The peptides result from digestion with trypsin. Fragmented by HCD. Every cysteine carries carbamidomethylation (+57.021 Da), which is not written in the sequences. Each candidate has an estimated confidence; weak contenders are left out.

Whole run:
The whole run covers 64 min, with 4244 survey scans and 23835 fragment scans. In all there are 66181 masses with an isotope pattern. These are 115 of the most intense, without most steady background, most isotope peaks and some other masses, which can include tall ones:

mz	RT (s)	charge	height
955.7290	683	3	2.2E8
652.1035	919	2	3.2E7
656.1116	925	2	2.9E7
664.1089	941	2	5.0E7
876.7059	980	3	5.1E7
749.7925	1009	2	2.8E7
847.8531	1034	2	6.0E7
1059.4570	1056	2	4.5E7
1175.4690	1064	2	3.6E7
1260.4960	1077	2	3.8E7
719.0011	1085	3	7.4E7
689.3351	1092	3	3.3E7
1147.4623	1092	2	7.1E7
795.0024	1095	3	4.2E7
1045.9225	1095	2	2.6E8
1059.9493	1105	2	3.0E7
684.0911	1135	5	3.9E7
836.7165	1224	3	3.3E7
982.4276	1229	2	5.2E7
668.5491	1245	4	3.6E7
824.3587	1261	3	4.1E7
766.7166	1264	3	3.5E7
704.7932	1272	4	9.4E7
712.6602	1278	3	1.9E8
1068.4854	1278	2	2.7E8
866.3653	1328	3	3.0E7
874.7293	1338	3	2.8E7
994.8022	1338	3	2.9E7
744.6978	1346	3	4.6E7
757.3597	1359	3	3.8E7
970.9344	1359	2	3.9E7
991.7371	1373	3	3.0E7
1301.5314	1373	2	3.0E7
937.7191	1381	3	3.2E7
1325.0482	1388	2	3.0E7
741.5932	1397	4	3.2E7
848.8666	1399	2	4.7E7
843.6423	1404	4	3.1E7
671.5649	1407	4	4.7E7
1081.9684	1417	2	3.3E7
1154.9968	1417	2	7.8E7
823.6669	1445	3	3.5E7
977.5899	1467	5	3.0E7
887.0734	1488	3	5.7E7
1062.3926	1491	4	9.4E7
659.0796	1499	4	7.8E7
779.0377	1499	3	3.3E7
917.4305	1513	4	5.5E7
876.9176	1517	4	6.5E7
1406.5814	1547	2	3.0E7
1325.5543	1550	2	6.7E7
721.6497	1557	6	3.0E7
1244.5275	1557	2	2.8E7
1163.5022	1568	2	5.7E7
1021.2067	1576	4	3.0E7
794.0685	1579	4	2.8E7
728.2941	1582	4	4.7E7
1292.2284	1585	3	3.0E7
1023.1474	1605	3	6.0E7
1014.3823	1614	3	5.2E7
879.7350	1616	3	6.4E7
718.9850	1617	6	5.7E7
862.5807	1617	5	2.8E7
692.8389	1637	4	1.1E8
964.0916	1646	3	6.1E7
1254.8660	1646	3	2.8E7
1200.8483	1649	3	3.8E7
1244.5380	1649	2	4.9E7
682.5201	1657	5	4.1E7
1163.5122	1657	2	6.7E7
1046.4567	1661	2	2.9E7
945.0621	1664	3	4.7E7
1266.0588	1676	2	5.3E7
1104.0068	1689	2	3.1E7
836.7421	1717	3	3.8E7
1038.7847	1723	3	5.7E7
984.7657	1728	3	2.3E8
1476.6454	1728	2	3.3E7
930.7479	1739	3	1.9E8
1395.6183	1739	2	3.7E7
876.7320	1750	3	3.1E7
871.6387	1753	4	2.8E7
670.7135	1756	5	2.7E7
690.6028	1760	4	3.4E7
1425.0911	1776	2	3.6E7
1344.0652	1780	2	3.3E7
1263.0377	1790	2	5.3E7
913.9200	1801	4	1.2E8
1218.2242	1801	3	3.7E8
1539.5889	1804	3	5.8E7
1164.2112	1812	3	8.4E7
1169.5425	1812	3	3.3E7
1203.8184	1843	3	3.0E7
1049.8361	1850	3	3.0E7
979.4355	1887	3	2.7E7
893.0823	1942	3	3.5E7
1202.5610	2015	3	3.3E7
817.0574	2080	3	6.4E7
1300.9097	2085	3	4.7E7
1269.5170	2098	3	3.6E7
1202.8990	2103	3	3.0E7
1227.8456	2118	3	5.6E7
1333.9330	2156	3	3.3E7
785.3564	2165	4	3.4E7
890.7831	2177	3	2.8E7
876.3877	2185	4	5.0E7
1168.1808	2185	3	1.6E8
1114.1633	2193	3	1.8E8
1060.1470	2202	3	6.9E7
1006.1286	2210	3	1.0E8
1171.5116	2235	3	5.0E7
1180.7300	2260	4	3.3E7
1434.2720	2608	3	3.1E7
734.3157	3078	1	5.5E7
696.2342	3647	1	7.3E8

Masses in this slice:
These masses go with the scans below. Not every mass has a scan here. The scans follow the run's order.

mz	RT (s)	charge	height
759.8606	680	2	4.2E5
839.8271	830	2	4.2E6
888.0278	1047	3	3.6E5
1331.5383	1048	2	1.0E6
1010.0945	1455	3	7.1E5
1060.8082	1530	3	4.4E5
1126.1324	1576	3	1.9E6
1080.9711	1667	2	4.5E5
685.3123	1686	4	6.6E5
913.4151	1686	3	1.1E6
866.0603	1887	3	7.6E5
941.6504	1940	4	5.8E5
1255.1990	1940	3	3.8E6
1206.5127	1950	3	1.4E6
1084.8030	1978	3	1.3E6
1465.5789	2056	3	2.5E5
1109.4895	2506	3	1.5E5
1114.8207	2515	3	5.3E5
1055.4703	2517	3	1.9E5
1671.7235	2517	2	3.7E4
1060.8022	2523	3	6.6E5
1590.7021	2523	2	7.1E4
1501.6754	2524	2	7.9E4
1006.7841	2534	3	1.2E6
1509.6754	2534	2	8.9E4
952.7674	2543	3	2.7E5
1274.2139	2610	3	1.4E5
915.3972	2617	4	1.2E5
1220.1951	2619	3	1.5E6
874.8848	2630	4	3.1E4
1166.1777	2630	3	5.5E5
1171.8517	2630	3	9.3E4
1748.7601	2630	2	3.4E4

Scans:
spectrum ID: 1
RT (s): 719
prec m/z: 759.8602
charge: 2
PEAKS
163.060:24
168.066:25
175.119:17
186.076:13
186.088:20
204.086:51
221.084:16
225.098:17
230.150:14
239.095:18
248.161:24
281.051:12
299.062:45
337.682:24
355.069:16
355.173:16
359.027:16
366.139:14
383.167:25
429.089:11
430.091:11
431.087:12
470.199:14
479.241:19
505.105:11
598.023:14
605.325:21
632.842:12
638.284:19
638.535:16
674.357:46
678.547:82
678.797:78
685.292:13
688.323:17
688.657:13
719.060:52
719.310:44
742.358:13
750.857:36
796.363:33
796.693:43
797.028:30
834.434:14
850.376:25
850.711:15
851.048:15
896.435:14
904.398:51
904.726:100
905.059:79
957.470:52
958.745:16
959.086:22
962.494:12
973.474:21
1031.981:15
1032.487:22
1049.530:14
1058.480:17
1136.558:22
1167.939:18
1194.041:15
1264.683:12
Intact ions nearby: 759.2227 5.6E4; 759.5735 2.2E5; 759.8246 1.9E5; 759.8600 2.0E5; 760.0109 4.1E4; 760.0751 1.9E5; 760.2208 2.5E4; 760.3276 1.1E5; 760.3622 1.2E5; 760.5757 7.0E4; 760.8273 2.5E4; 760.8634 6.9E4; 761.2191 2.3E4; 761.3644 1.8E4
Peak labels: 248.161 [y2+ +TK] | 605.325 [y7+] | 834.434 [y9+ +TQ] | 962.494 [y10+ +Q] | 1049.530 [y11+ +S] | 1136.558 [y12+ +S] | 383.167 [b4+] | 470.199 [b5+ +S] | 685.292 [b7+ +SQ] | 230.150 [y2-H2O+] | 1032.487 [y11-NH3+] | 355.173 [a4+] | 750.857 [precursor-H2O++]
Suggested sequence: ASSHSSQTQGGGSVTK
Probability correct: 90%

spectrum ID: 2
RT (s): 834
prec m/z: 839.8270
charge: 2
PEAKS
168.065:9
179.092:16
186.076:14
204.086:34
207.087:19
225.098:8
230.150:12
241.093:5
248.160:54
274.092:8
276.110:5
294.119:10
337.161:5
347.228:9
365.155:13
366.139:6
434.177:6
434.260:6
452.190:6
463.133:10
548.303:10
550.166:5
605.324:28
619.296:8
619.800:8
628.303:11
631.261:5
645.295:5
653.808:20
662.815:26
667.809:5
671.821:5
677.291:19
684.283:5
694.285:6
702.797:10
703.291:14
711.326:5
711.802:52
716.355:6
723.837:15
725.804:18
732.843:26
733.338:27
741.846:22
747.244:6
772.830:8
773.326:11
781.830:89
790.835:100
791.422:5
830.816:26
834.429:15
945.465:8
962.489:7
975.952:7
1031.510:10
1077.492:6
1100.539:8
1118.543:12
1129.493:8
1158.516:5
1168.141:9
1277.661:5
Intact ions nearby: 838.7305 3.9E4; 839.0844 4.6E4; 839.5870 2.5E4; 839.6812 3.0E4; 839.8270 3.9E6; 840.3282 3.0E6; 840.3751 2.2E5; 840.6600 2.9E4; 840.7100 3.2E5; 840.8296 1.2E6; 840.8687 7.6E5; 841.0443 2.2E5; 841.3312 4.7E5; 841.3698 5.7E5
Compared with scan 1, the neutral mass is about 159.93 Da heavier. Recurring here: scan 1's y2+, y7+, y9+ and y10+.
Peak labels: 248.160 [y2+ +TK] | 347.228 [y3+ +V] | 434.260 [y4+ +S] | 548.303 [y6+ +GG] | 605.324 [y7+ +G] | 834.429 [y9+ +TQ] | 962.489 [y10+ +Q] | 1129.493 [y11+ +S[Phospho]] | 677.291 [y13++ +HS] | 463.133 [b4+] | 550.166 [b5+ +S] | 230.150 [y2-H2O+] | 716.355 [y8-NH3+] | 945.465 [y10-NH3+] | 1031.510 [y11-H3PO4+] | 1118.543 [y12-H3PO4+] | 628.303 [y13-H3PO4++] | 671.821 [y14-H3PO4++] | 711.802 [y14-H2O++] | 365.155 [b4-H3PO4+] | 452.190 [b5-H3PO4+] | 747.244 [b7-H3PO4+] | 790.835 [precursor-H3PO4++] | 830.816 [precursor-H2O++] | 207.087 [internal SH-H2O] | 225.098 [internal SH]
Suggested sequence: AS[Phospho]SHSS[Phospho]QTQGGGSVTK
Probability correct: 50%
Also possible: ASS[Phospho]HSS[Phospho]QTQGGGSVTK - 45%
The site of the modification is ambiguous.

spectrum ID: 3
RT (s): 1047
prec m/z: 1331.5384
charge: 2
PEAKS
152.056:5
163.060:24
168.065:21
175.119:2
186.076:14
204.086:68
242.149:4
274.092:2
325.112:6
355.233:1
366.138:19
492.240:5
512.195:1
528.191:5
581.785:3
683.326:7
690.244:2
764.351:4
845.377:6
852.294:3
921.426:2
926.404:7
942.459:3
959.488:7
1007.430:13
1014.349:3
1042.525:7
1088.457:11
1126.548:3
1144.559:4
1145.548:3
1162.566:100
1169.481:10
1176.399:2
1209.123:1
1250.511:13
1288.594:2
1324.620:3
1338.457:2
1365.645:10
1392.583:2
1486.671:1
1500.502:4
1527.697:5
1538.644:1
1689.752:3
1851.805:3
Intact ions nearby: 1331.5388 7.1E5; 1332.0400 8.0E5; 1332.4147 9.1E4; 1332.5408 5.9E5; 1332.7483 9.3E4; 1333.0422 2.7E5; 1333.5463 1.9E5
Peak labels: 175.119 [y1+ +R] | 242.149 [b2+ +LQ] | 355.233 [b3+ +L] | 168.065 [HexNAc-2H2O oxonium] | 186.076 [HexNAc-H2O oxonium] | 204.086 [HexNAc oxonium] | 366.138 [HexHexNAc oxonium] | 528.191 [Hex2HexNAc oxonium] | 581.785 [Y1++] | 683.326 [Y2++] | 764.351 [Y3++] | 845.377 [Y4++] | 926.404 [Y5++] | 959.488 [Y0+] | 1162.566 [Y1+] | 1365.645 [Y2+] | 1527.697 [Y3+] | 1689.752 [Y4+] | 1851.805 [Y5+]
Suggested sequence: LQLSNDNR with an N-glycan of about 1703 Da, composition not settled
Probability correct: 90%

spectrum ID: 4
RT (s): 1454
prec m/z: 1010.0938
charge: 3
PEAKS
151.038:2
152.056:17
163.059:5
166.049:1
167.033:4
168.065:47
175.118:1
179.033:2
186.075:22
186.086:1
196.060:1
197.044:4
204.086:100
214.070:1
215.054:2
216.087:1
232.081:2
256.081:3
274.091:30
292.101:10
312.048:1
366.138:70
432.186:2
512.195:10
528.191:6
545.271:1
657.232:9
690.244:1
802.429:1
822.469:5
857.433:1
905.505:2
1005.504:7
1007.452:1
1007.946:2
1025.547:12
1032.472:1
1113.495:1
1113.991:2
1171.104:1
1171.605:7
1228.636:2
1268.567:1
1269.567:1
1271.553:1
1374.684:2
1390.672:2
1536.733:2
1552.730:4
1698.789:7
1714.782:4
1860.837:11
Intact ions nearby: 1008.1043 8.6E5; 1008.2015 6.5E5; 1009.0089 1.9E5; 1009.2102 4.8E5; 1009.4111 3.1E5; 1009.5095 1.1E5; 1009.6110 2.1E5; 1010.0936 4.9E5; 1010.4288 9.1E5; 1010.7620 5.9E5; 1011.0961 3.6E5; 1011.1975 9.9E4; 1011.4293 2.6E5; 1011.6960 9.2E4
Peak labels: no assignments
Suggested sequence: none found

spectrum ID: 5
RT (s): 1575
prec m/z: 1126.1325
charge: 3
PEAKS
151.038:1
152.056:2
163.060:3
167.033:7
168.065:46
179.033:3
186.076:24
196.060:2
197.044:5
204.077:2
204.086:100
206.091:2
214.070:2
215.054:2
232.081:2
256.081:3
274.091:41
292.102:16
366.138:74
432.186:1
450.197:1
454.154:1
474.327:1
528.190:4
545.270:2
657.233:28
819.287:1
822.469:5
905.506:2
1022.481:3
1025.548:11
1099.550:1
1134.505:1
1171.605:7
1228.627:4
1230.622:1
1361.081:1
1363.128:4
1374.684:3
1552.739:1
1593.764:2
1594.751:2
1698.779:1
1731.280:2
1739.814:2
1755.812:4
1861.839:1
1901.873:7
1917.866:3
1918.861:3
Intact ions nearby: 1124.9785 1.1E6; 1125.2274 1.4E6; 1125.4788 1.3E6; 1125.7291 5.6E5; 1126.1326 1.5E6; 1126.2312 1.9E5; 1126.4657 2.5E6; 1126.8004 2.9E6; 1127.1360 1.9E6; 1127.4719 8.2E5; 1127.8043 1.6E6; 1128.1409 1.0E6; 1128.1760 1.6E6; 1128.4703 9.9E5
Peak labels: 474.327 [y4+] | 450.197 [b4+] | 432.186 [b4-H2O+] | 545.270 [b5-H2O+] | 168.065 [HexNAc-2H2O oxonium] | 186.076 [HexNAc-H2O oxonium] | 204.086 [HexNAc oxonium] | 274.091 [NeuAc-H2O oxonium] | 292.102 [NeuAc oxonium] | 366.138 [HexHexNAc oxonium] | 528.190 [Hex2HexNAc oxonium] | 657.233 [HexHexNAcNeuAc oxonium] | 822.469 [Y0+] | 1025.548 [Y1+] | 1171.605 [Y1+Fuc+] | 1228.627 [Y2+] | 1374.684 [Y2+Fuc+] | 1552.739 [Y4+]
Suggested sequence: AN[Glycan:HexNAc5Hex5Fuc1NeuAc2]YTILK
Probability correct: 90%

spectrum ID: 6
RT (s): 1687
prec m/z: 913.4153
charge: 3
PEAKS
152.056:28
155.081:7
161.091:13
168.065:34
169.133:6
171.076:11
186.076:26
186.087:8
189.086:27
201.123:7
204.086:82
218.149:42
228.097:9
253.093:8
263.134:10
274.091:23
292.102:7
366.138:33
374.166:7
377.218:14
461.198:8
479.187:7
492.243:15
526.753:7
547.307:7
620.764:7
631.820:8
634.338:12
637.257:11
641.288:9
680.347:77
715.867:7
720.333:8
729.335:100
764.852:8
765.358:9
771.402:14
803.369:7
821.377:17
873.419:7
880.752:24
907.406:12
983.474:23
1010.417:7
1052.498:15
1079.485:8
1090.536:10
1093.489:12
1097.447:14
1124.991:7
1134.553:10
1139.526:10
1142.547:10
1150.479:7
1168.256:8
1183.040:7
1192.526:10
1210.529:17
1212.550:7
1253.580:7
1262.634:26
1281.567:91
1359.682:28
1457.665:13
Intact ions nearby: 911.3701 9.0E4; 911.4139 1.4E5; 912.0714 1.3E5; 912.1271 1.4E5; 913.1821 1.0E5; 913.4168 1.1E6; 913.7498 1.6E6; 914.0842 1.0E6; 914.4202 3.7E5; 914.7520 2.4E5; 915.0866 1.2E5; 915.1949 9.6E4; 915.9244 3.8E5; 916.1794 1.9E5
Peak labels: 218.149 [y2+ +AK] | 547.307 [y5+ +SLE] | 634.338 [y6+ +S] | 771.402 [y7+ +H] | 983.474 [y9+ +PD] | 492.243 [y9++] | 1150.479 [y10+ +S[Phospho]] | 1457.665 [y13+ +PPL] | 729.335 [y13++] | 764.852 [y14++ +A] | 1139.526 [y21++] | 1183.040 [y22++ +S] | 189.086 [b2+ +ST] | 374.166 [b4+ +GQ] | 461.198 [b5+ +S] | 1010.417 [b10+] | 1097.447 [b11+ +S] | 1210.529 [b12+ +L] | 1281.567 [b13+ +A] | 641.288 [b13++] | 201.123 [y2-NH3+] | 1052.498 [y10-H3PO4+] | 526.753 [y10-H3PO4++] | 1262.634 [y12-H3PO4+] | 631.820 [y12-H3PO4++] | 1359.682 [y13-H3PO4+] | 680.347 [y13-H3PO4++] | 720.333 [y13-H2O++] | 715.867 [y14-H3PO4++] | 1090.536 [y21-H3PO4++] | 171.076 [b2-H2O+] | 228.097 [b3-H2O+] | 1192.526 [b12-H2O+] | 161.091 [a2+] | 1253.580 [a13+] | 880.752 [precursor-H3PO4+++] | 907.406 [precursor-H2O+++] | 186.087 [internal GQ] | 253.093 [internal DH] | 479.187 [internal PEDH] | 637.257 [internal PEDHAS] | 765.358 [y14++ isotope]
Suggested sequence: STGQSPEDHASLAPPLS[Phospho]PDHSSLEAK
Probability correct: 99%

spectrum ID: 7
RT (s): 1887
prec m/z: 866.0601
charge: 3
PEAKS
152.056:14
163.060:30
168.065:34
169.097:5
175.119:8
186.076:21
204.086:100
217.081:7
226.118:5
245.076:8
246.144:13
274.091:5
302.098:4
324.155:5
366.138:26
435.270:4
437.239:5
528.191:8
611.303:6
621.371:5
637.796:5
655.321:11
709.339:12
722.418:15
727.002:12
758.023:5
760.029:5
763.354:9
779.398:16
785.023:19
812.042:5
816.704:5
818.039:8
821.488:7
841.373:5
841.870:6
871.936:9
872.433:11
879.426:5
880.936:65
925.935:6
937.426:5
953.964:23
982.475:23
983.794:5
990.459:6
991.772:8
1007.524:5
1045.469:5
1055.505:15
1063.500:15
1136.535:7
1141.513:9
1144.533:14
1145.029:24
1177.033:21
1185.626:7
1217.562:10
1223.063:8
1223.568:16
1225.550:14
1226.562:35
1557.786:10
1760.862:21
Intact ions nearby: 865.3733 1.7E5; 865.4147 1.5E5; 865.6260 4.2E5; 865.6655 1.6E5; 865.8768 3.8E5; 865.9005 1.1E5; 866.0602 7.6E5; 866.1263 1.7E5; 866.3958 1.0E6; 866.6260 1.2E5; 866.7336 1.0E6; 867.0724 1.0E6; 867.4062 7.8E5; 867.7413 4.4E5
Peak labels: 175.119 [y1+ +R] | 435.270 [y3+ +LF] | 621.371 [y5+ +SV] | 722.418 [y6+ +T] | 821.488 [y7+ +V] | 1185.626 [y10+ +SYN] | 245.076 [b2+ +ED] | 937.426 [b8+] | 217.081 [a2+] | 168.065 [HexNAc-2H2O oxonium] | 186.076 [HexNAc-H2O oxonium] | 204.086 [HexNAc oxonium] | 366.138 [HexHexNAc oxonium] | 528.191 [Hex2HexNAc oxonium] | 655.321 [Y2+++] | 709.339 [Y3+++] | 763.354 [Y4+++] | 779.398 [Y0++] | 880.936 [Y1++] | 953.964 [Y1+Fuc++] | 982.475 [Y2++] | 1055.505 [Y2+Fuc++] | 1063.500 [Y3++] | 1144.533 [Y4++] | 1225.550 [Y5++] | 1557.786 [Y0+] | 1760.862 [Y1+] | 1145.029 [Y4++ isotope]
Suggested sequence: EDKSYN[Glycan:HexNAc2Hex3Fuc1]VTSVLFR
Probability correct: 90%

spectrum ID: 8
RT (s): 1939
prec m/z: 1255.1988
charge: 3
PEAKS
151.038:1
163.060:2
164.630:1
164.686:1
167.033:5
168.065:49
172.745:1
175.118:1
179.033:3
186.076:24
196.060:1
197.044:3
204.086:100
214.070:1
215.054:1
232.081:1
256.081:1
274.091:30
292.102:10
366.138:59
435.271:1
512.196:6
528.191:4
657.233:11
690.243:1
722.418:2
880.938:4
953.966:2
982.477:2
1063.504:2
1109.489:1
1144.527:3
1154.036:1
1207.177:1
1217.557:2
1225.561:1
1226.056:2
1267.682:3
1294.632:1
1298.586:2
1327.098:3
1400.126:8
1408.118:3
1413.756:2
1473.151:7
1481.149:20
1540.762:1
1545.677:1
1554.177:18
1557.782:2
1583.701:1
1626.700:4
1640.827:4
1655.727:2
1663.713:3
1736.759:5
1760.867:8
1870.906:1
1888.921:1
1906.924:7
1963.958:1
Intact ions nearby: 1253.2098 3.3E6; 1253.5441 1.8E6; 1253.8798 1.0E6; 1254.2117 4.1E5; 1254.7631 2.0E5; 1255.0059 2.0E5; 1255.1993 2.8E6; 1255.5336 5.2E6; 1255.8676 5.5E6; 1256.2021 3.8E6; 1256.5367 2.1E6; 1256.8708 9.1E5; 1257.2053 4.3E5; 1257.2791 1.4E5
Peak labels: 175.118 [y1+ +R] | 435.271 [y3+ +LF] | 722.418 [y6+ +TSV] | 168.065 [HexNAc-2H2O oxonium] | 186.076 [HexNAc-H2O oxonium] | 204.086 [HexNAc oxonium] | 274.091 [NeuAc-H2O oxonium] | 292.102 [NeuAc oxonium] | 366.138 [HexHexNAc oxonium] | 512.196 [HexHexNAcFuc oxonium] | 528.191 [Hex2HexNAc oxonium] | 657.233 [HexHexNAcNeuAc oxonium] | 880.938 [Y1++] | 953.966 [Y1+Fuc++] | 982.477 [Y2++] | 1063.504 [Y3++] | 1144.527 [Y4++] | 1225.561 [Y5++] | 1557.782 [Y0+] | 1760.867 [Y1+] | 1906.924 [Y1+Fuc+] | 1963.958 [Y2+] | 1226.056 [Y5++ isotope]
Suggested sequence: EDKSYNVTSVLFR plus an N-glycan near 2206 Da; its composition is open
Probability correct: 90%

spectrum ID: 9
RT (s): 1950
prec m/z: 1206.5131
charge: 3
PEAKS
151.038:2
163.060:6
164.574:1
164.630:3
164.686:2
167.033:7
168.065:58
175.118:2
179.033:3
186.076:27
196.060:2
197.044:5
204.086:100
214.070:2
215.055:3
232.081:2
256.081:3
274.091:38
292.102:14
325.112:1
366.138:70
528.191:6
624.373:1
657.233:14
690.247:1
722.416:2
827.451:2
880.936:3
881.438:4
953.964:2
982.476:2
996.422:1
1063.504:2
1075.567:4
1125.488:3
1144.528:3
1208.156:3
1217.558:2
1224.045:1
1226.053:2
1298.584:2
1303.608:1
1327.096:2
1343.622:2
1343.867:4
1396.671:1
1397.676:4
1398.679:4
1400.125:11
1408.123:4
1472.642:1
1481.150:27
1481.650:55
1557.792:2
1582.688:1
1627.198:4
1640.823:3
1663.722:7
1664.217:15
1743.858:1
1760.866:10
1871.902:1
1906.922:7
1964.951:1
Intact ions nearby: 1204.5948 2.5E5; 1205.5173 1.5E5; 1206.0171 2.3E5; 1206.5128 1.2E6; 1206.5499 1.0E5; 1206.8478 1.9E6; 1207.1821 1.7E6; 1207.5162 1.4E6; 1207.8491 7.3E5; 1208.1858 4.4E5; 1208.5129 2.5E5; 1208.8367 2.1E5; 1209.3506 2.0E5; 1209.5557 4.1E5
Peak labels: no assignments
Suggested sequence: no peptide assigned

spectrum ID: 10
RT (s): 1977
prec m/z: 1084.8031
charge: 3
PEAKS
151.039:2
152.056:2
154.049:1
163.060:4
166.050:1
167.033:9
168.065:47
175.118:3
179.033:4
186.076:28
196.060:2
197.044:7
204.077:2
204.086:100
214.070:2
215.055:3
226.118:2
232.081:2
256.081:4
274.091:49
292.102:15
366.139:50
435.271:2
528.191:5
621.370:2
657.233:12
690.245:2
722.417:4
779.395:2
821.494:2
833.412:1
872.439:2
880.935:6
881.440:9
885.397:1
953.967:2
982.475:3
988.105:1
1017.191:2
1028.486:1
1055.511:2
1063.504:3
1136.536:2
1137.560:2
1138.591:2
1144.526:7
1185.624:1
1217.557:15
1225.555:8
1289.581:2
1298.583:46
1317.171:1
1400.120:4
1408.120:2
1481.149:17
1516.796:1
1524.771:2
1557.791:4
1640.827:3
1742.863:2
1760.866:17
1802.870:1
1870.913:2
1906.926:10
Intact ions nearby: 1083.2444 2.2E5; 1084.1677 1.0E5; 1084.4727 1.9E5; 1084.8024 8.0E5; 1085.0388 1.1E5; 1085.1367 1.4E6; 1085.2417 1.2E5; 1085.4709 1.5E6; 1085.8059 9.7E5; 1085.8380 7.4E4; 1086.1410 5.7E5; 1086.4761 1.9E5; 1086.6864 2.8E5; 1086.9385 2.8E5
Peak labels: 175.118 [y1+ +R] | 435.271 [y3+ +LF] | 621.370 [y5+ +SV] | 722.417 [y6+ +T] | 1185.624 [y10+] | 168.065 [HexNAc-2H2O oxonium] | 186.076 [HexNAc-H2O oxonium] | 204.086 [HexNAc oxonium] | 274.091 [NeuAc-H2O oxonium] | 292.102 [NeuAc oxonium] | 366.139 [HexHexNAc oxonium] | 528.191 [Hex2HexNAc oxonium] | 657.233 [HexHexNAcNeuAc oxonium] | 779.395 [Y0++] | 880.935 [Y1++] | 953.967 [Y1+Fuc++] | 982.475 [Y2++] | 1055.511 [Y2+Fuc++] | 1063.504 [Y3++] | 1144.526 [Y4++] | 1225.555 [Y5++] | 1557.791 [Y0+] | 1760.866 [Y1+] | 1906.926 [Y1+Fuc+] | 881.440 [Y1++ isotope]
Suggested sequence: EDKSYN[Glycan:HexNAc3Hex4Fuc1NeuAc1]VTSVLFR
Probability correct: 90%

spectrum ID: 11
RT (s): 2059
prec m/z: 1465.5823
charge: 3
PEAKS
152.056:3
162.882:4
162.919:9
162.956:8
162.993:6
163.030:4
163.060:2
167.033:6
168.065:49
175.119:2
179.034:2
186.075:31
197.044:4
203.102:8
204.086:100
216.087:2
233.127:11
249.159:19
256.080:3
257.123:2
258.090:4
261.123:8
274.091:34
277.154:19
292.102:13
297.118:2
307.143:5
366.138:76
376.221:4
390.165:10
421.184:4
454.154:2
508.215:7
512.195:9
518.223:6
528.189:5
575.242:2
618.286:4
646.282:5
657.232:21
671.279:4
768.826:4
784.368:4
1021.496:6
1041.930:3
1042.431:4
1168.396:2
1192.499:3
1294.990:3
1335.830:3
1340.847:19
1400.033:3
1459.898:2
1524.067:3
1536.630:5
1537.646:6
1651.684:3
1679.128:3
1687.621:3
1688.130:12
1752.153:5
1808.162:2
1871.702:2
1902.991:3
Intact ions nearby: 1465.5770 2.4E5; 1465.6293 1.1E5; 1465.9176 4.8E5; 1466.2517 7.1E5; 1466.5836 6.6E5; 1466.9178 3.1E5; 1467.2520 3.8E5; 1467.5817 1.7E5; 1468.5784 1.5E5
Peak labels: 307.143 [y2+ +CK] | 421.184 [y3+ +N] | 508.215 [y4+ +S] | 671.279 [y5+ +Y] | 784.368 [y6+ +L] | 1536.630 [y12+] | 768.826 [y12++] | 1651.684 [y13+ +N[Deamidated]] | 1041.930 [y17++] | 1400.033 [y23++] | 1687.621 [y28++] | 277.154 [b2+ +LY] | 376.221 [b3+ +V] | 1021.496 [b9+] | 1871.702 [y32-NH3++] | 249.159 [a2+] | 1459.898 [precursor-NH3+++] | 1042.431 [y17++ isotope] | 1537.646 [y12+ isotope] | 1688.130 [y28++ isotope]
Suggested sequence: LYVPYEQGAPCASCPDNCDDGLCTN[Deamidated]GCKYEDLYSNCK
Probability correct: 85%

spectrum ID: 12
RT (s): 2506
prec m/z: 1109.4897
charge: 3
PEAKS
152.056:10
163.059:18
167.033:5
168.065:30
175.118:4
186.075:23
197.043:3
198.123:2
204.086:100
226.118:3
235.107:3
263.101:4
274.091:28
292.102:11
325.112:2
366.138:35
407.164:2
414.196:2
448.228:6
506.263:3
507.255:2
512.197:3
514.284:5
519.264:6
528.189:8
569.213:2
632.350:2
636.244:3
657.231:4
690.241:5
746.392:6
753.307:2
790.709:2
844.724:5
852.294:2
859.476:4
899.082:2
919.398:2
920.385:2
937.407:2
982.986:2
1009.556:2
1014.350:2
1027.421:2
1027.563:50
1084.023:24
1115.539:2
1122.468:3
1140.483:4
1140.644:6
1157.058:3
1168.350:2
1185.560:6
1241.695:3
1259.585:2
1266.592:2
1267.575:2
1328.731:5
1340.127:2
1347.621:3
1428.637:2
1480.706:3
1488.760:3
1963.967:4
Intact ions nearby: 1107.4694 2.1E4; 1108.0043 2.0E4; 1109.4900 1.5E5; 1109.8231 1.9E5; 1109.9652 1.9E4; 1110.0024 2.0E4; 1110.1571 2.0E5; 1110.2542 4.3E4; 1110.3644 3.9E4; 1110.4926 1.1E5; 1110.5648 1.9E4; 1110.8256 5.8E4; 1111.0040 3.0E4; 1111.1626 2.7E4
Peak labels: 175.118 [y1+ +R] | 448.228 [y3+ +SW] | 519.264 [y4+ +A] | 632.350 [y5+ +L] | 746.392 [y6+ +N] | 859.476 [y7+ +L] | 1027.563 [y9+ +PA] | 514.284 [y9++] | 1140.644 [y10+ +L] | 1241.695 [y11+ +T] | 1328.731 [y12+ +S] | 1488.760 [y13+ +C] | 263.101 [b2+ +DF] | 636.244 [b5+ +VNC] | 937.407 [b8+ +STL] | 1009.556 [y9-H2O+] | 919.398 [b8-H2O+] | 920.385 [b8-NH3+] | 235.107 [a2+] | 168.065 [HexNAc-2H2O oxonium] | 186.075 [HexNAc-H2O oxonium] | 204.086 [HexNAc oxonium] | 366.138 [HexHexNAc oxonium] | 512.197 [HexHexNAcFuc oxonium] | 528.189 [Hex2HexNAc oxonium] | 790.709 [Y2+++] | 844.724 [Y3+++] | 1084.023 [Y1++] | 1157.058 [Y1+Fuc++] | 1185.560 [Y2++] | 1266.592 [Y3++] | 1347.621 [Y4++] | 1428.637 [Y5++] | 1963.967 [Y0+]
Suggested sequence: DFVNCSTLPALNLASWR plus an N-glycan near 1362 Da; its composition is open
Probability correct: 90%

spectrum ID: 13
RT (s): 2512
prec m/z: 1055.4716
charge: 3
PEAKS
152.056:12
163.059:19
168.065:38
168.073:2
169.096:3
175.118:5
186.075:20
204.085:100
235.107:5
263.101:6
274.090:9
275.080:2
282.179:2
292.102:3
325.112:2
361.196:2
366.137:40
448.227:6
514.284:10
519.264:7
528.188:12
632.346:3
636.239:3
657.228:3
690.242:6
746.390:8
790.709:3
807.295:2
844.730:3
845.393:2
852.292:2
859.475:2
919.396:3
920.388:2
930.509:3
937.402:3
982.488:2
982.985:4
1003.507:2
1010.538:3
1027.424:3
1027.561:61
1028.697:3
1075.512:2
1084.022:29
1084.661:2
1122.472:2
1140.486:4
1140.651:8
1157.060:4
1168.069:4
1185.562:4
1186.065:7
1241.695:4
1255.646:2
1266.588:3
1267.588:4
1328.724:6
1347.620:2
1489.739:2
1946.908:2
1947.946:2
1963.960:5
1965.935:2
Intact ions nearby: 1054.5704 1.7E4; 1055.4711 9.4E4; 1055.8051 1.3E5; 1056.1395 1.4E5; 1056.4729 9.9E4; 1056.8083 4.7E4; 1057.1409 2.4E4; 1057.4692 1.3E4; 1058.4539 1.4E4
Peak labels: 175.118 [y1+ +R] | 361.196 [y2+ +W] | 448.227 [y3+ +S] | 519.264 [y4+ +A] | 632.346 [y5+ +L] | 746.390 [y6+ +N] | 859.475 [y7+ +L] | 930.509 [y8+ +A] | 1027.561 [y9+ +P] | 514.284 [y9++] | 1140.651 [y10+ +L] | 1241.695 [y11+ +T] | 1328.724 [y12+ +S] | 263.101 [b2+ +DF] | 636.239 [b5+ +VNC] | 937.402 [b8+ +STL] | 1010.538 [y9-NH3+] | 807.295 [b7-NH3+] | 919.396 [b8-H2O+] | 235.107 [a2+] | 168.065 [HexNAc-2H2O oxonium] | 186.075 [HexNAc-H2O oxonium] | 204.085 [HexNAc oxonium] | 366.137 [HexHexNAc oxonium] | 528.188 [Hex2HexNAc oxonium] | 790.709 [Y2+++] | 844.730 [Y3+++] | 982.488 [Y0++] | 1084.022 [Y1++] | 1157.060 [Y1+Fuc++] | 1185.562 [Y2++] | 1266.588 [Y3++] | 1347.620 [Y4++] | 1963.960 [Y0+] | 169.096 [internal PA] | 275.080 [internal NC] | 282.179 [internal LPA] | 982.985 [Y0++ isotope] | 1186.065 [Y2++ isotope]
Suggested sequence: DFVNCSTLPALNLASWR carrying about 1200 Da of N-glycan of unsettled composition
Probability correct: 90%

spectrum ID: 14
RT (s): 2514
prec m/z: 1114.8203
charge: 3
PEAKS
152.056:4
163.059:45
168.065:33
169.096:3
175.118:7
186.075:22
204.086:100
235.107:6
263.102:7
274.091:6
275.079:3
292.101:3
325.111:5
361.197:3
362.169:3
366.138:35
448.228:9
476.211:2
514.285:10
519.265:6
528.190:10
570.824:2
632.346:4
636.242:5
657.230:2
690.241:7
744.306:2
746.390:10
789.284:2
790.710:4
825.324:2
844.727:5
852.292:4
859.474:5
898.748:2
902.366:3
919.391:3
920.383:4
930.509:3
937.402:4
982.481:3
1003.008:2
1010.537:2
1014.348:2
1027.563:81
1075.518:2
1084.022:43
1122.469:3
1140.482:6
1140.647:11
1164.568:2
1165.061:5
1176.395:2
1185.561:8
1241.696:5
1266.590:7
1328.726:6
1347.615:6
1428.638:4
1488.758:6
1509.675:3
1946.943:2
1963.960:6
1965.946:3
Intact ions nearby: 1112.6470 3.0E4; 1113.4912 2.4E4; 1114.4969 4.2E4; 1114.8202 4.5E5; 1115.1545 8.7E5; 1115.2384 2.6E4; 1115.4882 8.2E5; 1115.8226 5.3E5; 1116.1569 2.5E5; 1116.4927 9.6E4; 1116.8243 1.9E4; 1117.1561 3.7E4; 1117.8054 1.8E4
Peak labels: 175.118 [y1+ +R] | 361.197 [y2+ +W] | 448.228 [y3+ +S] | 519.265 [y4+ +A] | 632.346 [y5+ +L] | 746.390 [y6+ +N] | 859.474 [y7+ +L] | 930.509 [y8+ +A] | 1027.563 [y9+ +P] | 514.285 [y9++] | 1140.647 [y10+ +L] | 570.824 [y10++] | 1241.696 [y11+ +T] | 1328.726 [y12+ +S] | 1488.758 [y13+ +C] | 263.102 [b2+ +DF] | 362.169 [b3+ +V] | 476.211 [b4+ +N] | 636.242 [b5+ +C] | 937.402 [b8+ +STL] | 1010.537 [y9-NH3+] | 919.391 [b8-H2O+] | 920.383 [b8-NH3+] | 235.107 [a2+] | 168.065 [HexNAc-2H2O oxonium] | 186.075 [HexNAc-H2O oxonium] | 204.086 [HexNAc oxonium] | 366.138 [HexHexNAc oxonium] | 528.190 [Hex2HexNAc oxonium] | 790.710 [Y2+++] | 844.727 [Y3+++] | 898.748 [Y4+++] | 982.481 [Y0++] | 1084.022 [Y1++] | 1185.561 [Y2++] | 1266.590 [Y3++] | 1347.615 [Y4++] | 1428.638 [Y5++] | 1963.960 [Y0+] | 169.096 [internal PA] | 275.079 [internal NC]
Suggested sequence: DFVNCSTLPALNLASWR with an N-glycan of about 1378 Da, composition not settled
Probability correct: 90%

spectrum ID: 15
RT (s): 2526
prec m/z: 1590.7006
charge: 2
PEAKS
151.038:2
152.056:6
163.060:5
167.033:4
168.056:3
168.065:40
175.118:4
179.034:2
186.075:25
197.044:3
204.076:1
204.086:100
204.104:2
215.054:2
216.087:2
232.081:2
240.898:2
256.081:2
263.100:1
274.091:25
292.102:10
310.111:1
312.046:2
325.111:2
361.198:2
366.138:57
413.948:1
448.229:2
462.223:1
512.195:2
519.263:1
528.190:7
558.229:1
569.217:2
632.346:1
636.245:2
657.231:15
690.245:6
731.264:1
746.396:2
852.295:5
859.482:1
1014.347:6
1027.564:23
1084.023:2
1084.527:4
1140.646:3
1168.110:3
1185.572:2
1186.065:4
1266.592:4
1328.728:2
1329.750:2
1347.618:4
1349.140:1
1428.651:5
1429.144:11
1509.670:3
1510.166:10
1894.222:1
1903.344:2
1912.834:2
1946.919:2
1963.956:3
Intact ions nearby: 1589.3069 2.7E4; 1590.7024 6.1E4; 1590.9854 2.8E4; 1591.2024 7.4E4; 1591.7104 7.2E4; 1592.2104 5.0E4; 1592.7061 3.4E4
Peak labels: 175.118 [y1+ +R] | 361.198 [y2+ +W] | 448.229 [y3+ +S] | 519.263 [y4+ +A] | 632.346 [y5+ +L] | 746.396 [y6+ +N] | 859.482 [y7+ +L] | 1027.564 [y9+ +PA] | 1140.646 [y10+ +L] | 1328.728 [y12+ +ST] | 263.100 [b2+ +DF] | 636.245 [b5+ +VNC] | 168.065 [HexNAc-2H2O oxonium] | 186.075 [HexNAc-H2O oxonium] | 204.086 [HexNAc oxonium] | 366.138 [HexHexNAc oxonium] | 528.190 [Hex2HexNAc oxonium] | 1084.023 [Y1++] | 1185.572 [Y2++] | 1266.592 [Y3++] | 1347.618 [Y4++] | 1428.651 [Y5++] | 1963.956 [Y0+] | 1084.527 [Y1++ isotope] | 1186.065 [Y2++ isotope] | 1429.144 [Y5++ isotope]
Suggested sequence: DFVNCSTLPALNLASWR carrying about 1216 Da of N-glycan of unsettled composition
Probability correct: 90%

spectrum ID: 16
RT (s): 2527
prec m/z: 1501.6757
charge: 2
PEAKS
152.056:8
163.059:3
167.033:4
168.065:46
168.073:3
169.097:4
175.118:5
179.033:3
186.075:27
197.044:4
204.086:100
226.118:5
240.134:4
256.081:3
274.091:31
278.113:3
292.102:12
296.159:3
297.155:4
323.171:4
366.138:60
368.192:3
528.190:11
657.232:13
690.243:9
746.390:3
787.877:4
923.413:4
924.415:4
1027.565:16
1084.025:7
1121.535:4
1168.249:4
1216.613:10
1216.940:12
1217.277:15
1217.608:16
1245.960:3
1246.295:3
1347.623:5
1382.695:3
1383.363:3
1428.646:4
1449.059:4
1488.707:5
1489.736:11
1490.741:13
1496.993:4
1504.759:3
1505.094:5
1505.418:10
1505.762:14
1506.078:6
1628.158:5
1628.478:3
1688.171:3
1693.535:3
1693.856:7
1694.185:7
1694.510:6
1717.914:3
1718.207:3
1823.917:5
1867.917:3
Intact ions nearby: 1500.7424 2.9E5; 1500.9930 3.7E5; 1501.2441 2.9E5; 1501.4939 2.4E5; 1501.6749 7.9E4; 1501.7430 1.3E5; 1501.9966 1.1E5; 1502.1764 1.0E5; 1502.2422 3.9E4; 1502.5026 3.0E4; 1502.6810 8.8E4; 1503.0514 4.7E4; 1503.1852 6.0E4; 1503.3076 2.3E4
Peak labels: no assignments
Suggested sequence: unknown

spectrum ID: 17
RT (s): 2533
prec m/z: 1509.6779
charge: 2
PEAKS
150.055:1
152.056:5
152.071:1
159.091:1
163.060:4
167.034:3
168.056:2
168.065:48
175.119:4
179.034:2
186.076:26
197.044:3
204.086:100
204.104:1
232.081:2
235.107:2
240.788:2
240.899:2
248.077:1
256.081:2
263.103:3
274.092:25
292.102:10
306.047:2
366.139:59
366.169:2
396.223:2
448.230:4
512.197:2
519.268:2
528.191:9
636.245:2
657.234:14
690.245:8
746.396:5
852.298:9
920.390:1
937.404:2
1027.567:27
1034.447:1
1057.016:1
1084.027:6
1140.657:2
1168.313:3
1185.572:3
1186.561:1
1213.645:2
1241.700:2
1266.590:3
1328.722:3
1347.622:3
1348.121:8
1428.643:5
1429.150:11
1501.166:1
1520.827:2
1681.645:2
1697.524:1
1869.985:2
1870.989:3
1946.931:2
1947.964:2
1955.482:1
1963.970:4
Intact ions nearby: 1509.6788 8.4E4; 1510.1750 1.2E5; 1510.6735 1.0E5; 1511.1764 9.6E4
Peak labels: 175.119 [y1+ +R] | 448.230 [y3+ +SW] | 519.268 [y4+ +A] | 746.396 [y6+ +NL] | 1027.567 [y9+ +PAL] | 1140.657 [y10+ +L] | 1241.700 [y11+ +T] | 1328.722 [y12+ +S] | 263.103 [b2+ +DF] | 636.245 [b5+ +VNC] | 937.404 [b8+ +STL] | 920.390 [b8-NH3+] | 235.107 [a2+] | 168.065 [HexNAc-2H2O oxonium] | 186.076 [HexNAc-H2O oxonium] | 204.086 [HexNAc oxonium] | 366.139 [HexHexNAc oxonium] | 528.191 [Hex2HexNAc oxonium] | 1084.027 [Y1++] | 1185.572 [Y2++] | 1266.590 [Y3++] | 1347.622 [Y4++] | 1428.643 [Y5++] | 1963.970 [Y0+] | 396.223 [internal PALN] | 159.091 [imm. W] | 1348.121 [Y4++ isotope] | 1429.150 [Y5++ isotope]
Suggested sequence: DFVNCSTLPALNLASWR with an N-glycan of about 1054 Da, composition not settled
Probability correct: 90%

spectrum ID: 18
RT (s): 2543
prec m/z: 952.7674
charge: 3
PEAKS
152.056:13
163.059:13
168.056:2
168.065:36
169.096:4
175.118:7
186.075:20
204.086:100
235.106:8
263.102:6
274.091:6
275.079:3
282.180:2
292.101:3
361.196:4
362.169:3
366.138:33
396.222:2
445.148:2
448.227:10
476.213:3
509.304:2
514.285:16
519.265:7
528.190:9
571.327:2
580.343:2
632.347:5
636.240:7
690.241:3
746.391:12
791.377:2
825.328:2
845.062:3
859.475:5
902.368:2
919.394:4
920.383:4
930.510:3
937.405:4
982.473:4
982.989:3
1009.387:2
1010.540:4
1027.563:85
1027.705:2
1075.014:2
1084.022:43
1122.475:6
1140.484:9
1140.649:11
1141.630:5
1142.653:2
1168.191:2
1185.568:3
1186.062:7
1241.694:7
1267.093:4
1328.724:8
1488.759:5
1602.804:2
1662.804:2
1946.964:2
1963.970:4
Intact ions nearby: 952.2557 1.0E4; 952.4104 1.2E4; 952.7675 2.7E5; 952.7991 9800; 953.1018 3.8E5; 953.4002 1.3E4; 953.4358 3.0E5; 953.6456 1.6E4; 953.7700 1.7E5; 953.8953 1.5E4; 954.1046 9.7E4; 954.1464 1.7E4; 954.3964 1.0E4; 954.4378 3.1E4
Peak labels: 175.118 [y1+ +R] | 361.196 [y2+ +W] | 448.227 [y3+ +S] | 519.265 [y4+ +A] | 632.347 [y5+ +L] | 746.391 [y6+ +N] | 859.475 [y7+ +L] | 930.510 [y8+ +A] | 1027.563 [y9+ +P] | 514.285 [y9++] | 1140.649 [y10+ +L] | 1241.694 [y11+ +T] | 1328.724 [y12+ +S] | 1488.759 [y13+ +C] | 1602.804 [y14+ +N] | 263.102 [b2+ +DF] | 362.169 [b3+ +V] | 476.213 [b4+ +N] | 636.240 [b5+ +C] | 937.405 [b8+ +STL] | 1010.540 [y9-NH3+] | 919.394 [b8-H2O+] | 920.383 [b8-NH3+] | 235.106 [a2+] | 168.065 [HexNAc-2H2O oxonium] | 186.075 [HexNAc-H2O oxonium] | 204.086 [HexNAc oxonium] | 366.138 [HexHexNAc oxonium] | 528.190 [Hex2HexNAc oxonium] | 1084.022 [Y1++] | 1185.568 [Y2++] | 1963.970 [Y0+] | 169.096 [internal PA] | 275.079 [internal NC] | 282.180 [internal LPA] | 396.222 [internal PALN] | 509.304 [internal PALNL] | 580.343 [internal PALNLA] | 1186.062 [Y2++ isotope]
Suggested sequence: DFVNCSTLPALNLASWR plus an N-glycan near 892 Da; its composition is open
Probability correct: 90%

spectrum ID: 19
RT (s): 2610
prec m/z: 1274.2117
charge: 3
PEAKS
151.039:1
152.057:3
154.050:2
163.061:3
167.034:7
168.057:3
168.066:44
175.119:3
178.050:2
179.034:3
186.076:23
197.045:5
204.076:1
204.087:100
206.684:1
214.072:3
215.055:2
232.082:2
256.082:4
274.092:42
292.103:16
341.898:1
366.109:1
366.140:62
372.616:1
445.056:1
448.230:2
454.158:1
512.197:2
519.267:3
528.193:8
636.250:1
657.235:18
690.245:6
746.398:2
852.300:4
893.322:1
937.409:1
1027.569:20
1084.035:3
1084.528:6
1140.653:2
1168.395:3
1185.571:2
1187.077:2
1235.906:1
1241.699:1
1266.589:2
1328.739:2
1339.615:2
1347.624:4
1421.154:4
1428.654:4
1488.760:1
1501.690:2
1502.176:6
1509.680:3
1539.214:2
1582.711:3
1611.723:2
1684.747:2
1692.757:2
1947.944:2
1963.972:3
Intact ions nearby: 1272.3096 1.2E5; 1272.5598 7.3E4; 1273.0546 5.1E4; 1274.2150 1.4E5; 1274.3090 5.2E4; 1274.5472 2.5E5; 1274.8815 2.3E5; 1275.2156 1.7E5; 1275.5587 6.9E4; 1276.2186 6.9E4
Peak labels: 175.119 [y1+ +R] | 448.230 [y3+ +SW] | 519.267 [y4+ +A] | 746.398 [y6+ +NL] | 1027.569 [y9+ +PAL] | 1140.653 [y10+ +L] | 1241.699 [y11+ +T] | 1328.739 [y12+ +S] | 1488.760 [y13+ +C] | 636.250 [b5+] | 937.409 [b8+ +STL] | 168.066 [HexNAc-2H2O oxonium] | 186.076 [HexNAc-H2O oxonium] | 204.087 [HexNAc oxonium] | 274.092 [NeuAc-H2O oxonium] | 292.103 [NeuAc oxonium] | 366.140 [HexHexNAc oxonium] | 512.197 [HexHexNAcFuc oxonium] | 528.193 [Hex2HexNAc oxonium] | 657.235 [HexHexNAcNeuAc oxonium] | 1084.035 [Y1++] | 1185.571 [Y2++] | 1266.589 [Y3++] | 1347.624 [Y4++] | 1963.972 [Y0+] | 1084.528 [Y1++ isotope]
Suggested sequence: DFVN[Glycan:HexNAc3Hex5Fuc1NeuAc1]CSTLPALNLASWR
Probability correct: 90%

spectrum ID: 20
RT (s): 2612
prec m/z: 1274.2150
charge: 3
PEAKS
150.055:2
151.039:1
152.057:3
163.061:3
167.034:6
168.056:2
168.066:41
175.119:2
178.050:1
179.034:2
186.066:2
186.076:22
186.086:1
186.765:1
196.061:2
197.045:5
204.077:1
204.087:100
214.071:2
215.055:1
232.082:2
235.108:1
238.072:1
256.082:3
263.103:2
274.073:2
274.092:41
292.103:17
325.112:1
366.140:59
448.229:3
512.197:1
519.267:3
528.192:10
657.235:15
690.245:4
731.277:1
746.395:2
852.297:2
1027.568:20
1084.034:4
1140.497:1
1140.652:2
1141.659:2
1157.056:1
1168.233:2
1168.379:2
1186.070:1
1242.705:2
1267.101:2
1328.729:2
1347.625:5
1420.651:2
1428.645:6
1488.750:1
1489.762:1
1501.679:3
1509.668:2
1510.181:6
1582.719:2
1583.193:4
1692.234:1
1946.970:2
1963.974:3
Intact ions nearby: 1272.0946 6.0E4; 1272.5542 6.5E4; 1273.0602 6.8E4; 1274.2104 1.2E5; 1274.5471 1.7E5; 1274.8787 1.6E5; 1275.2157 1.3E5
Peak labels: 175.119 [y1+ +R] | 448.229 [y3+ +SW] | 519.267 [y4+ +A] | 746.395 [y6+ +NL] | 1027.568 [y9+ +PAL] | 1140.652 [y10+ +L] | 1328.729 [y12+ +ST] | 1488.750 [y13+ +C] | 263.103 [b2+ +DF] | 235.108 [a2+] | 168.066 [HexNAc-2H2O oxonium] | 186.076 [HexNAc-H2O oxonium] | 204.087 [HexNAc oxonium] | 274.092 [NeuAc-H2O oxonium] | 292.103 [NeuAc oxonium] | 366.140 [HexHexNAc oxonium] | 512.197 [HexHexNAcFuc oxonium] | 528.192 [Hex2HexNAc oxonium] | 657.235 [HexHexNAcNeuAc oxonium] | 1084.034 [Y1++] | 1157.056 [Y1+Fuc++] | 1347.625 [Y4++] | 1428.645 [Y5++] | 1963.974 [Y0+] | 1141.659 [y10+ isotope] | 1489.762 [y13+ isotope]
Suggested sequence: DFVN[Glycan:HexNAc3Hex5Fuc1NeuAc1]CSTLPALNLASWR
Probability correct: 90%

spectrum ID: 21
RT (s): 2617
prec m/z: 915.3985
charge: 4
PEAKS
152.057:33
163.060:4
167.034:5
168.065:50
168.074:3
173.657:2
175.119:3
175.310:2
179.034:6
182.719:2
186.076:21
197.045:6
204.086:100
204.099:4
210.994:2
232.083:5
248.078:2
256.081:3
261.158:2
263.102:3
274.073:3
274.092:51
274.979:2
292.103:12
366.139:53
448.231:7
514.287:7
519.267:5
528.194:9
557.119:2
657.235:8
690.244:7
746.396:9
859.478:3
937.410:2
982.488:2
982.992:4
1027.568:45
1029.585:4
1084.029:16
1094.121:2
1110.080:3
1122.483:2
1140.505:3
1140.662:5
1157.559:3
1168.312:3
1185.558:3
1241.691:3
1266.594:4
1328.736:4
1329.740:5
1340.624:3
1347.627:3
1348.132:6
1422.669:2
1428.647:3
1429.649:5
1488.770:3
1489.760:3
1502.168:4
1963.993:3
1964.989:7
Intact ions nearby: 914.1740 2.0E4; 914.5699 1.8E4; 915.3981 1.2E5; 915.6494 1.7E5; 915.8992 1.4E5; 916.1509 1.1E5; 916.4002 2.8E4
Peak labels: 175.119 [y1+ +R] | 448.231 [y3+ +SW] | 519.267 [y4+ +A] | 746.396 [y6+ +NL] | 859.478 [y7+ +L] | 1027.568 [y9+ +PA] | 514.287 [y9++] | 1140.662 [y10+ +L] | 1241.691 [y11+ +T] | 1328.736 [y12+ +S] | 1488.770 [y13+ +C] | 263.102 [b2+ +DF] | 937.410 [b8+] | 168.065 [HexNAc-2H2O oxonium] | 186.076 [HexNAc-H2O oxonium] | 204.086 [HexNAc oxonium] | 274.092 [NeuAc-H2O oxonium] | 292.103 [NeuAc oxonium] | 366.139 [HexHexNAc oxonium] | 528.194 [Hex2HexNAc oxonium] | 657.235 [HexHexNAcNeuAc oxonium] | 982.488 [Y0++] | 1084.029 [Y1++] | 1185.558 [Y2++] | 1266.594 [Y3++] | 1347.627 [Y4++] | 1428.647 [Y5++] | 982.992 [Y0++ isotope] | 1329.740 [y12+ isotope] | 1348.132 [Y4++ isotope]
Suggested sequence: DFVNCSTLPALNLASWR, glycosylated (about 1695 Da of glycan, composition uncertain)
Probability correct: 90%

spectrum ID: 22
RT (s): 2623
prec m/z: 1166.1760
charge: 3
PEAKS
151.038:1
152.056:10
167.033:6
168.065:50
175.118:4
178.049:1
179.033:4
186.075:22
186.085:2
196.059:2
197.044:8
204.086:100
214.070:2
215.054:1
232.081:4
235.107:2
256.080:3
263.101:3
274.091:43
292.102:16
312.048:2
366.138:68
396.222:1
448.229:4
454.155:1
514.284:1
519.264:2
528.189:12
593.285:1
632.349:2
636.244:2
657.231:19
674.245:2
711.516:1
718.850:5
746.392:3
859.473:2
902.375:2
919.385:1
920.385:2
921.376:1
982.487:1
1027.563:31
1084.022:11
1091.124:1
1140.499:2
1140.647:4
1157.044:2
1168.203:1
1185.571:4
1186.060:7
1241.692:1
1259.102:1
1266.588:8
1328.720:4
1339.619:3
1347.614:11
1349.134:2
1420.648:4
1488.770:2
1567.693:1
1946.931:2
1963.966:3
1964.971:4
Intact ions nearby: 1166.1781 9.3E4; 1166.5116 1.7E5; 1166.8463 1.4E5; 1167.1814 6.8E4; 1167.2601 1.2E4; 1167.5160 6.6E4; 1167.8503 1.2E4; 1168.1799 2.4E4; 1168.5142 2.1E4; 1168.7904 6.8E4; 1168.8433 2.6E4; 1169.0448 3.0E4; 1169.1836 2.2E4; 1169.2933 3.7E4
Peak labels: 175.118 [y1+ +R] | 448.229 [y3+ +SW] | 519.264 [y4+ +A] | 632.349 [y5+ +L] | 746.392 [y6+ +N] | 859.473 [y7+ +L] | 1027.563 [y9+ +PA] | 514.284 [y9++] | 1140.647 [y10+ +L] | 1241.692 [y11+ +T] | 1328.720 [y12+ +S] | 263.101 [b2+ +DF] | 636.244 [b5+ +VNC] | 919.385 [b8-H2O+] | 920.385 [b8-NH3+] | 235.107 [a2+] | 168.065 [HexNAc-2H2O oxonium] | 186.075 [HexNAc-H2O oxonium] | 204.086 [HexNAc oxonium] | 274.091 [NeuAc-H2O oxonium] | 292.102 [NeuAc oxonium] | 366.138 [HexHexNAc oxonium] | 528.189 [Hex2HexNAc oxonium] | 657.231 [HexHexNAcNeuAc oxonium] | 982.487 [Y0++] | 1084.022 [Y1++] | 1157.044 [Y1+Fuc++] | 1185.571 [Y2++] | 1266.588 [Y3++] | 1347.614 [Y4++] | 1963.966 [Y0+] | 396.222 [internal PALN] | 1964.971 [Y0+ isotope]
Suggested sequence: DFVN[Glycan:HexNAc3Hex3Fuc1NeuAc1]CSTLPALNLASWR
Probability correct: 90%

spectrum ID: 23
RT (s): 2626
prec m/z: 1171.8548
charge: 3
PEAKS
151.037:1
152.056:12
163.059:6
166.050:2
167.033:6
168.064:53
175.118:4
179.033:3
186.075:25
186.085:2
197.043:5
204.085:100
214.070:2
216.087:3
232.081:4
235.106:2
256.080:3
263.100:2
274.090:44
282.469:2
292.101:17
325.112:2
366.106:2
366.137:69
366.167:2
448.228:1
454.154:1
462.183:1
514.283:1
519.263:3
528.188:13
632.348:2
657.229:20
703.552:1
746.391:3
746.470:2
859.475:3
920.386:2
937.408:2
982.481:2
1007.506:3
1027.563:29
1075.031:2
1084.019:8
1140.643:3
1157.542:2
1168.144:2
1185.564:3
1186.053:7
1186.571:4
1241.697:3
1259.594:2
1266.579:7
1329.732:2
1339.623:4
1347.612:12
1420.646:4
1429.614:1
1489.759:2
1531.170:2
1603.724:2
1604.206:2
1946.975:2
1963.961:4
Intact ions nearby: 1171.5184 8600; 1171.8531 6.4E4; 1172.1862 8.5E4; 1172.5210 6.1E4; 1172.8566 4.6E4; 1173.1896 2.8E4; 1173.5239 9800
Peak labels: 175.118 [y1+ +R] | 448.228 [y3+ +SW] | 519.263 [y4+ +A] | 632.348 [y5+ +L] | 746.391 [y6+ +N] | 859.475 [y7+ +L] | 1027.563 [y9+ +PA] | 514.283 [y9++] | 1140.643 [y10+ +L] | 1241.697 [y11+ +T] | 263.100 [b2+ +DF] | 937.408 [b8+] | 920.386 [b8-NH3+] | 235.106 [a2+] | 168.064 [HexNAc-2H2O oxonium] | 186.075 [HexNAc-H2O oxonium] | 204.085 [HexNAc oxonium] | 366.137 [HexHexNAc oxonium] | 528.188 [Hex2HexNAc oxonium] | 982.481 [Y0++] | 1084.019 [Y1++] | 1185.564 [Y2++] | 1266.579 [Y3++] | 1347.612 [Y4++] | 1963.961 [Y0+]
Suggested sequence: DFVNCSTLPALNLASWR plus an N-glycan near 1550 Da; its composition is open
Probability correct: 90%

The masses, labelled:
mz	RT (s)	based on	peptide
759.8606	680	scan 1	ASSHSSQTQGGGSVTK
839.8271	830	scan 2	AS[Phospho]SHSS[Phospho]QTQGGGSVTK (site uncertain)
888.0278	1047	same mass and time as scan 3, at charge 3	LQLSNDNR carrying about 1703 Da of N-glycan of unsettled composition
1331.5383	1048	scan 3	LQLSNDNR plus an N-glycan near 1703 Da; its composition is open
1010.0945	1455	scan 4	not assigned
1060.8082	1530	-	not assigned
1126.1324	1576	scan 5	AN[Glycan:HexNAc5Hex5Fuc1NeuAc2]YTILK
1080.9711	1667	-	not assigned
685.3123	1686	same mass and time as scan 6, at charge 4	STGQSPEDHASLAPPLS[Phospho]PDHSSLEAK
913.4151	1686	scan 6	STGQSPEDHASLAPPLS[Phospho]PDHSSLEAK
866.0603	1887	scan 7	EDKSYN[Glycan:HexNAc2Hex3Fuc1]VTSVLFR
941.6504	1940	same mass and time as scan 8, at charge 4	EDKSYNVTSVLFR with an N-glycan of about 2206 Da, composition not settled
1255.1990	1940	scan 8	EDKSYNVTSVLFR with an N-glycan of about 2206 Da, composition not settled
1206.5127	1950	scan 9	not assigned
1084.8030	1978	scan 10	EDKSYN[Glycan:HexNAc3Hex4Fuc1NeuAc1]VTSVLFR
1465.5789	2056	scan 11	LYVPYEQGAPCASCPDNCDDGLCTN[Deamidated]GCKYEDLYSNCK
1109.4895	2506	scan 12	DFVNCSTLPALNLASWR, glycosylated (about 1362 Da of glycan, composition uncertain)
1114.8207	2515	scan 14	DFVNCSTLPALNLASWR with an N-glycan of about 1378 Da, composition not settled
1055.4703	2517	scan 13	DFVNCSTLPALNLASWR carrying about 1200 Da of N-glycan of unsettled composition
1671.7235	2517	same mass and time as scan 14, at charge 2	DFVNCSTLPALNLASWR plus an N-glycan near 1378 Da; its composition is open
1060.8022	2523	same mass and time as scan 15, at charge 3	DFVNCSTLPALNLASWR, glycosylated (about 1216 Da of glycan, composition uncertain)
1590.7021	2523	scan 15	DFVNCSTLPALNLASWR, glycosylated (about 1216 Da of glycan, composition uncertain)
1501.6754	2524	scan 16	not assigned
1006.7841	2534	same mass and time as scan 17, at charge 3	DFVNCSTLPALNLASWR plus an N-glycan near 1054 Da; its composition is open
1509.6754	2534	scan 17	DFVNCSTLPALNLASWR plus an N-glycan near 1054 Da; its composition is open
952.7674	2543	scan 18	DFVNCSTLPALNLASWR with an N-glycan of about 892 Da, composition not settled
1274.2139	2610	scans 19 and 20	DFVN[Glycan:HexNAc3Hex5Fuc1NeuAc1]CSTLPALNLASWR
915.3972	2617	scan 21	DFVNCSTLPALNLASWR carrying about 1695 Da of N-glycan of unsettled composition
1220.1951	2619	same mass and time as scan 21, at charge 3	DFVNCSTLPALNLASWR plus an N-glycan near 1695 Da; its composition is open
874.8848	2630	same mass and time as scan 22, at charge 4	DFVN[Glycan:HexNAc3Hex3Fuc1NeuAc1]CSTLPALNLASWR
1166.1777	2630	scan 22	DFVN[Glycan:HexNAc3Hex3Fuc1NeuAc1]CSTLPALNLASWR
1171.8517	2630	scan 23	DFVNCSTLPALNLASWR plus an N-glycan near 1550 Da; its composition is open
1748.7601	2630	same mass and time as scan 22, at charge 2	DFVN[Glycan:HexNAc3Hex3Fuc1NeuAc1]CSTLPALNLASWR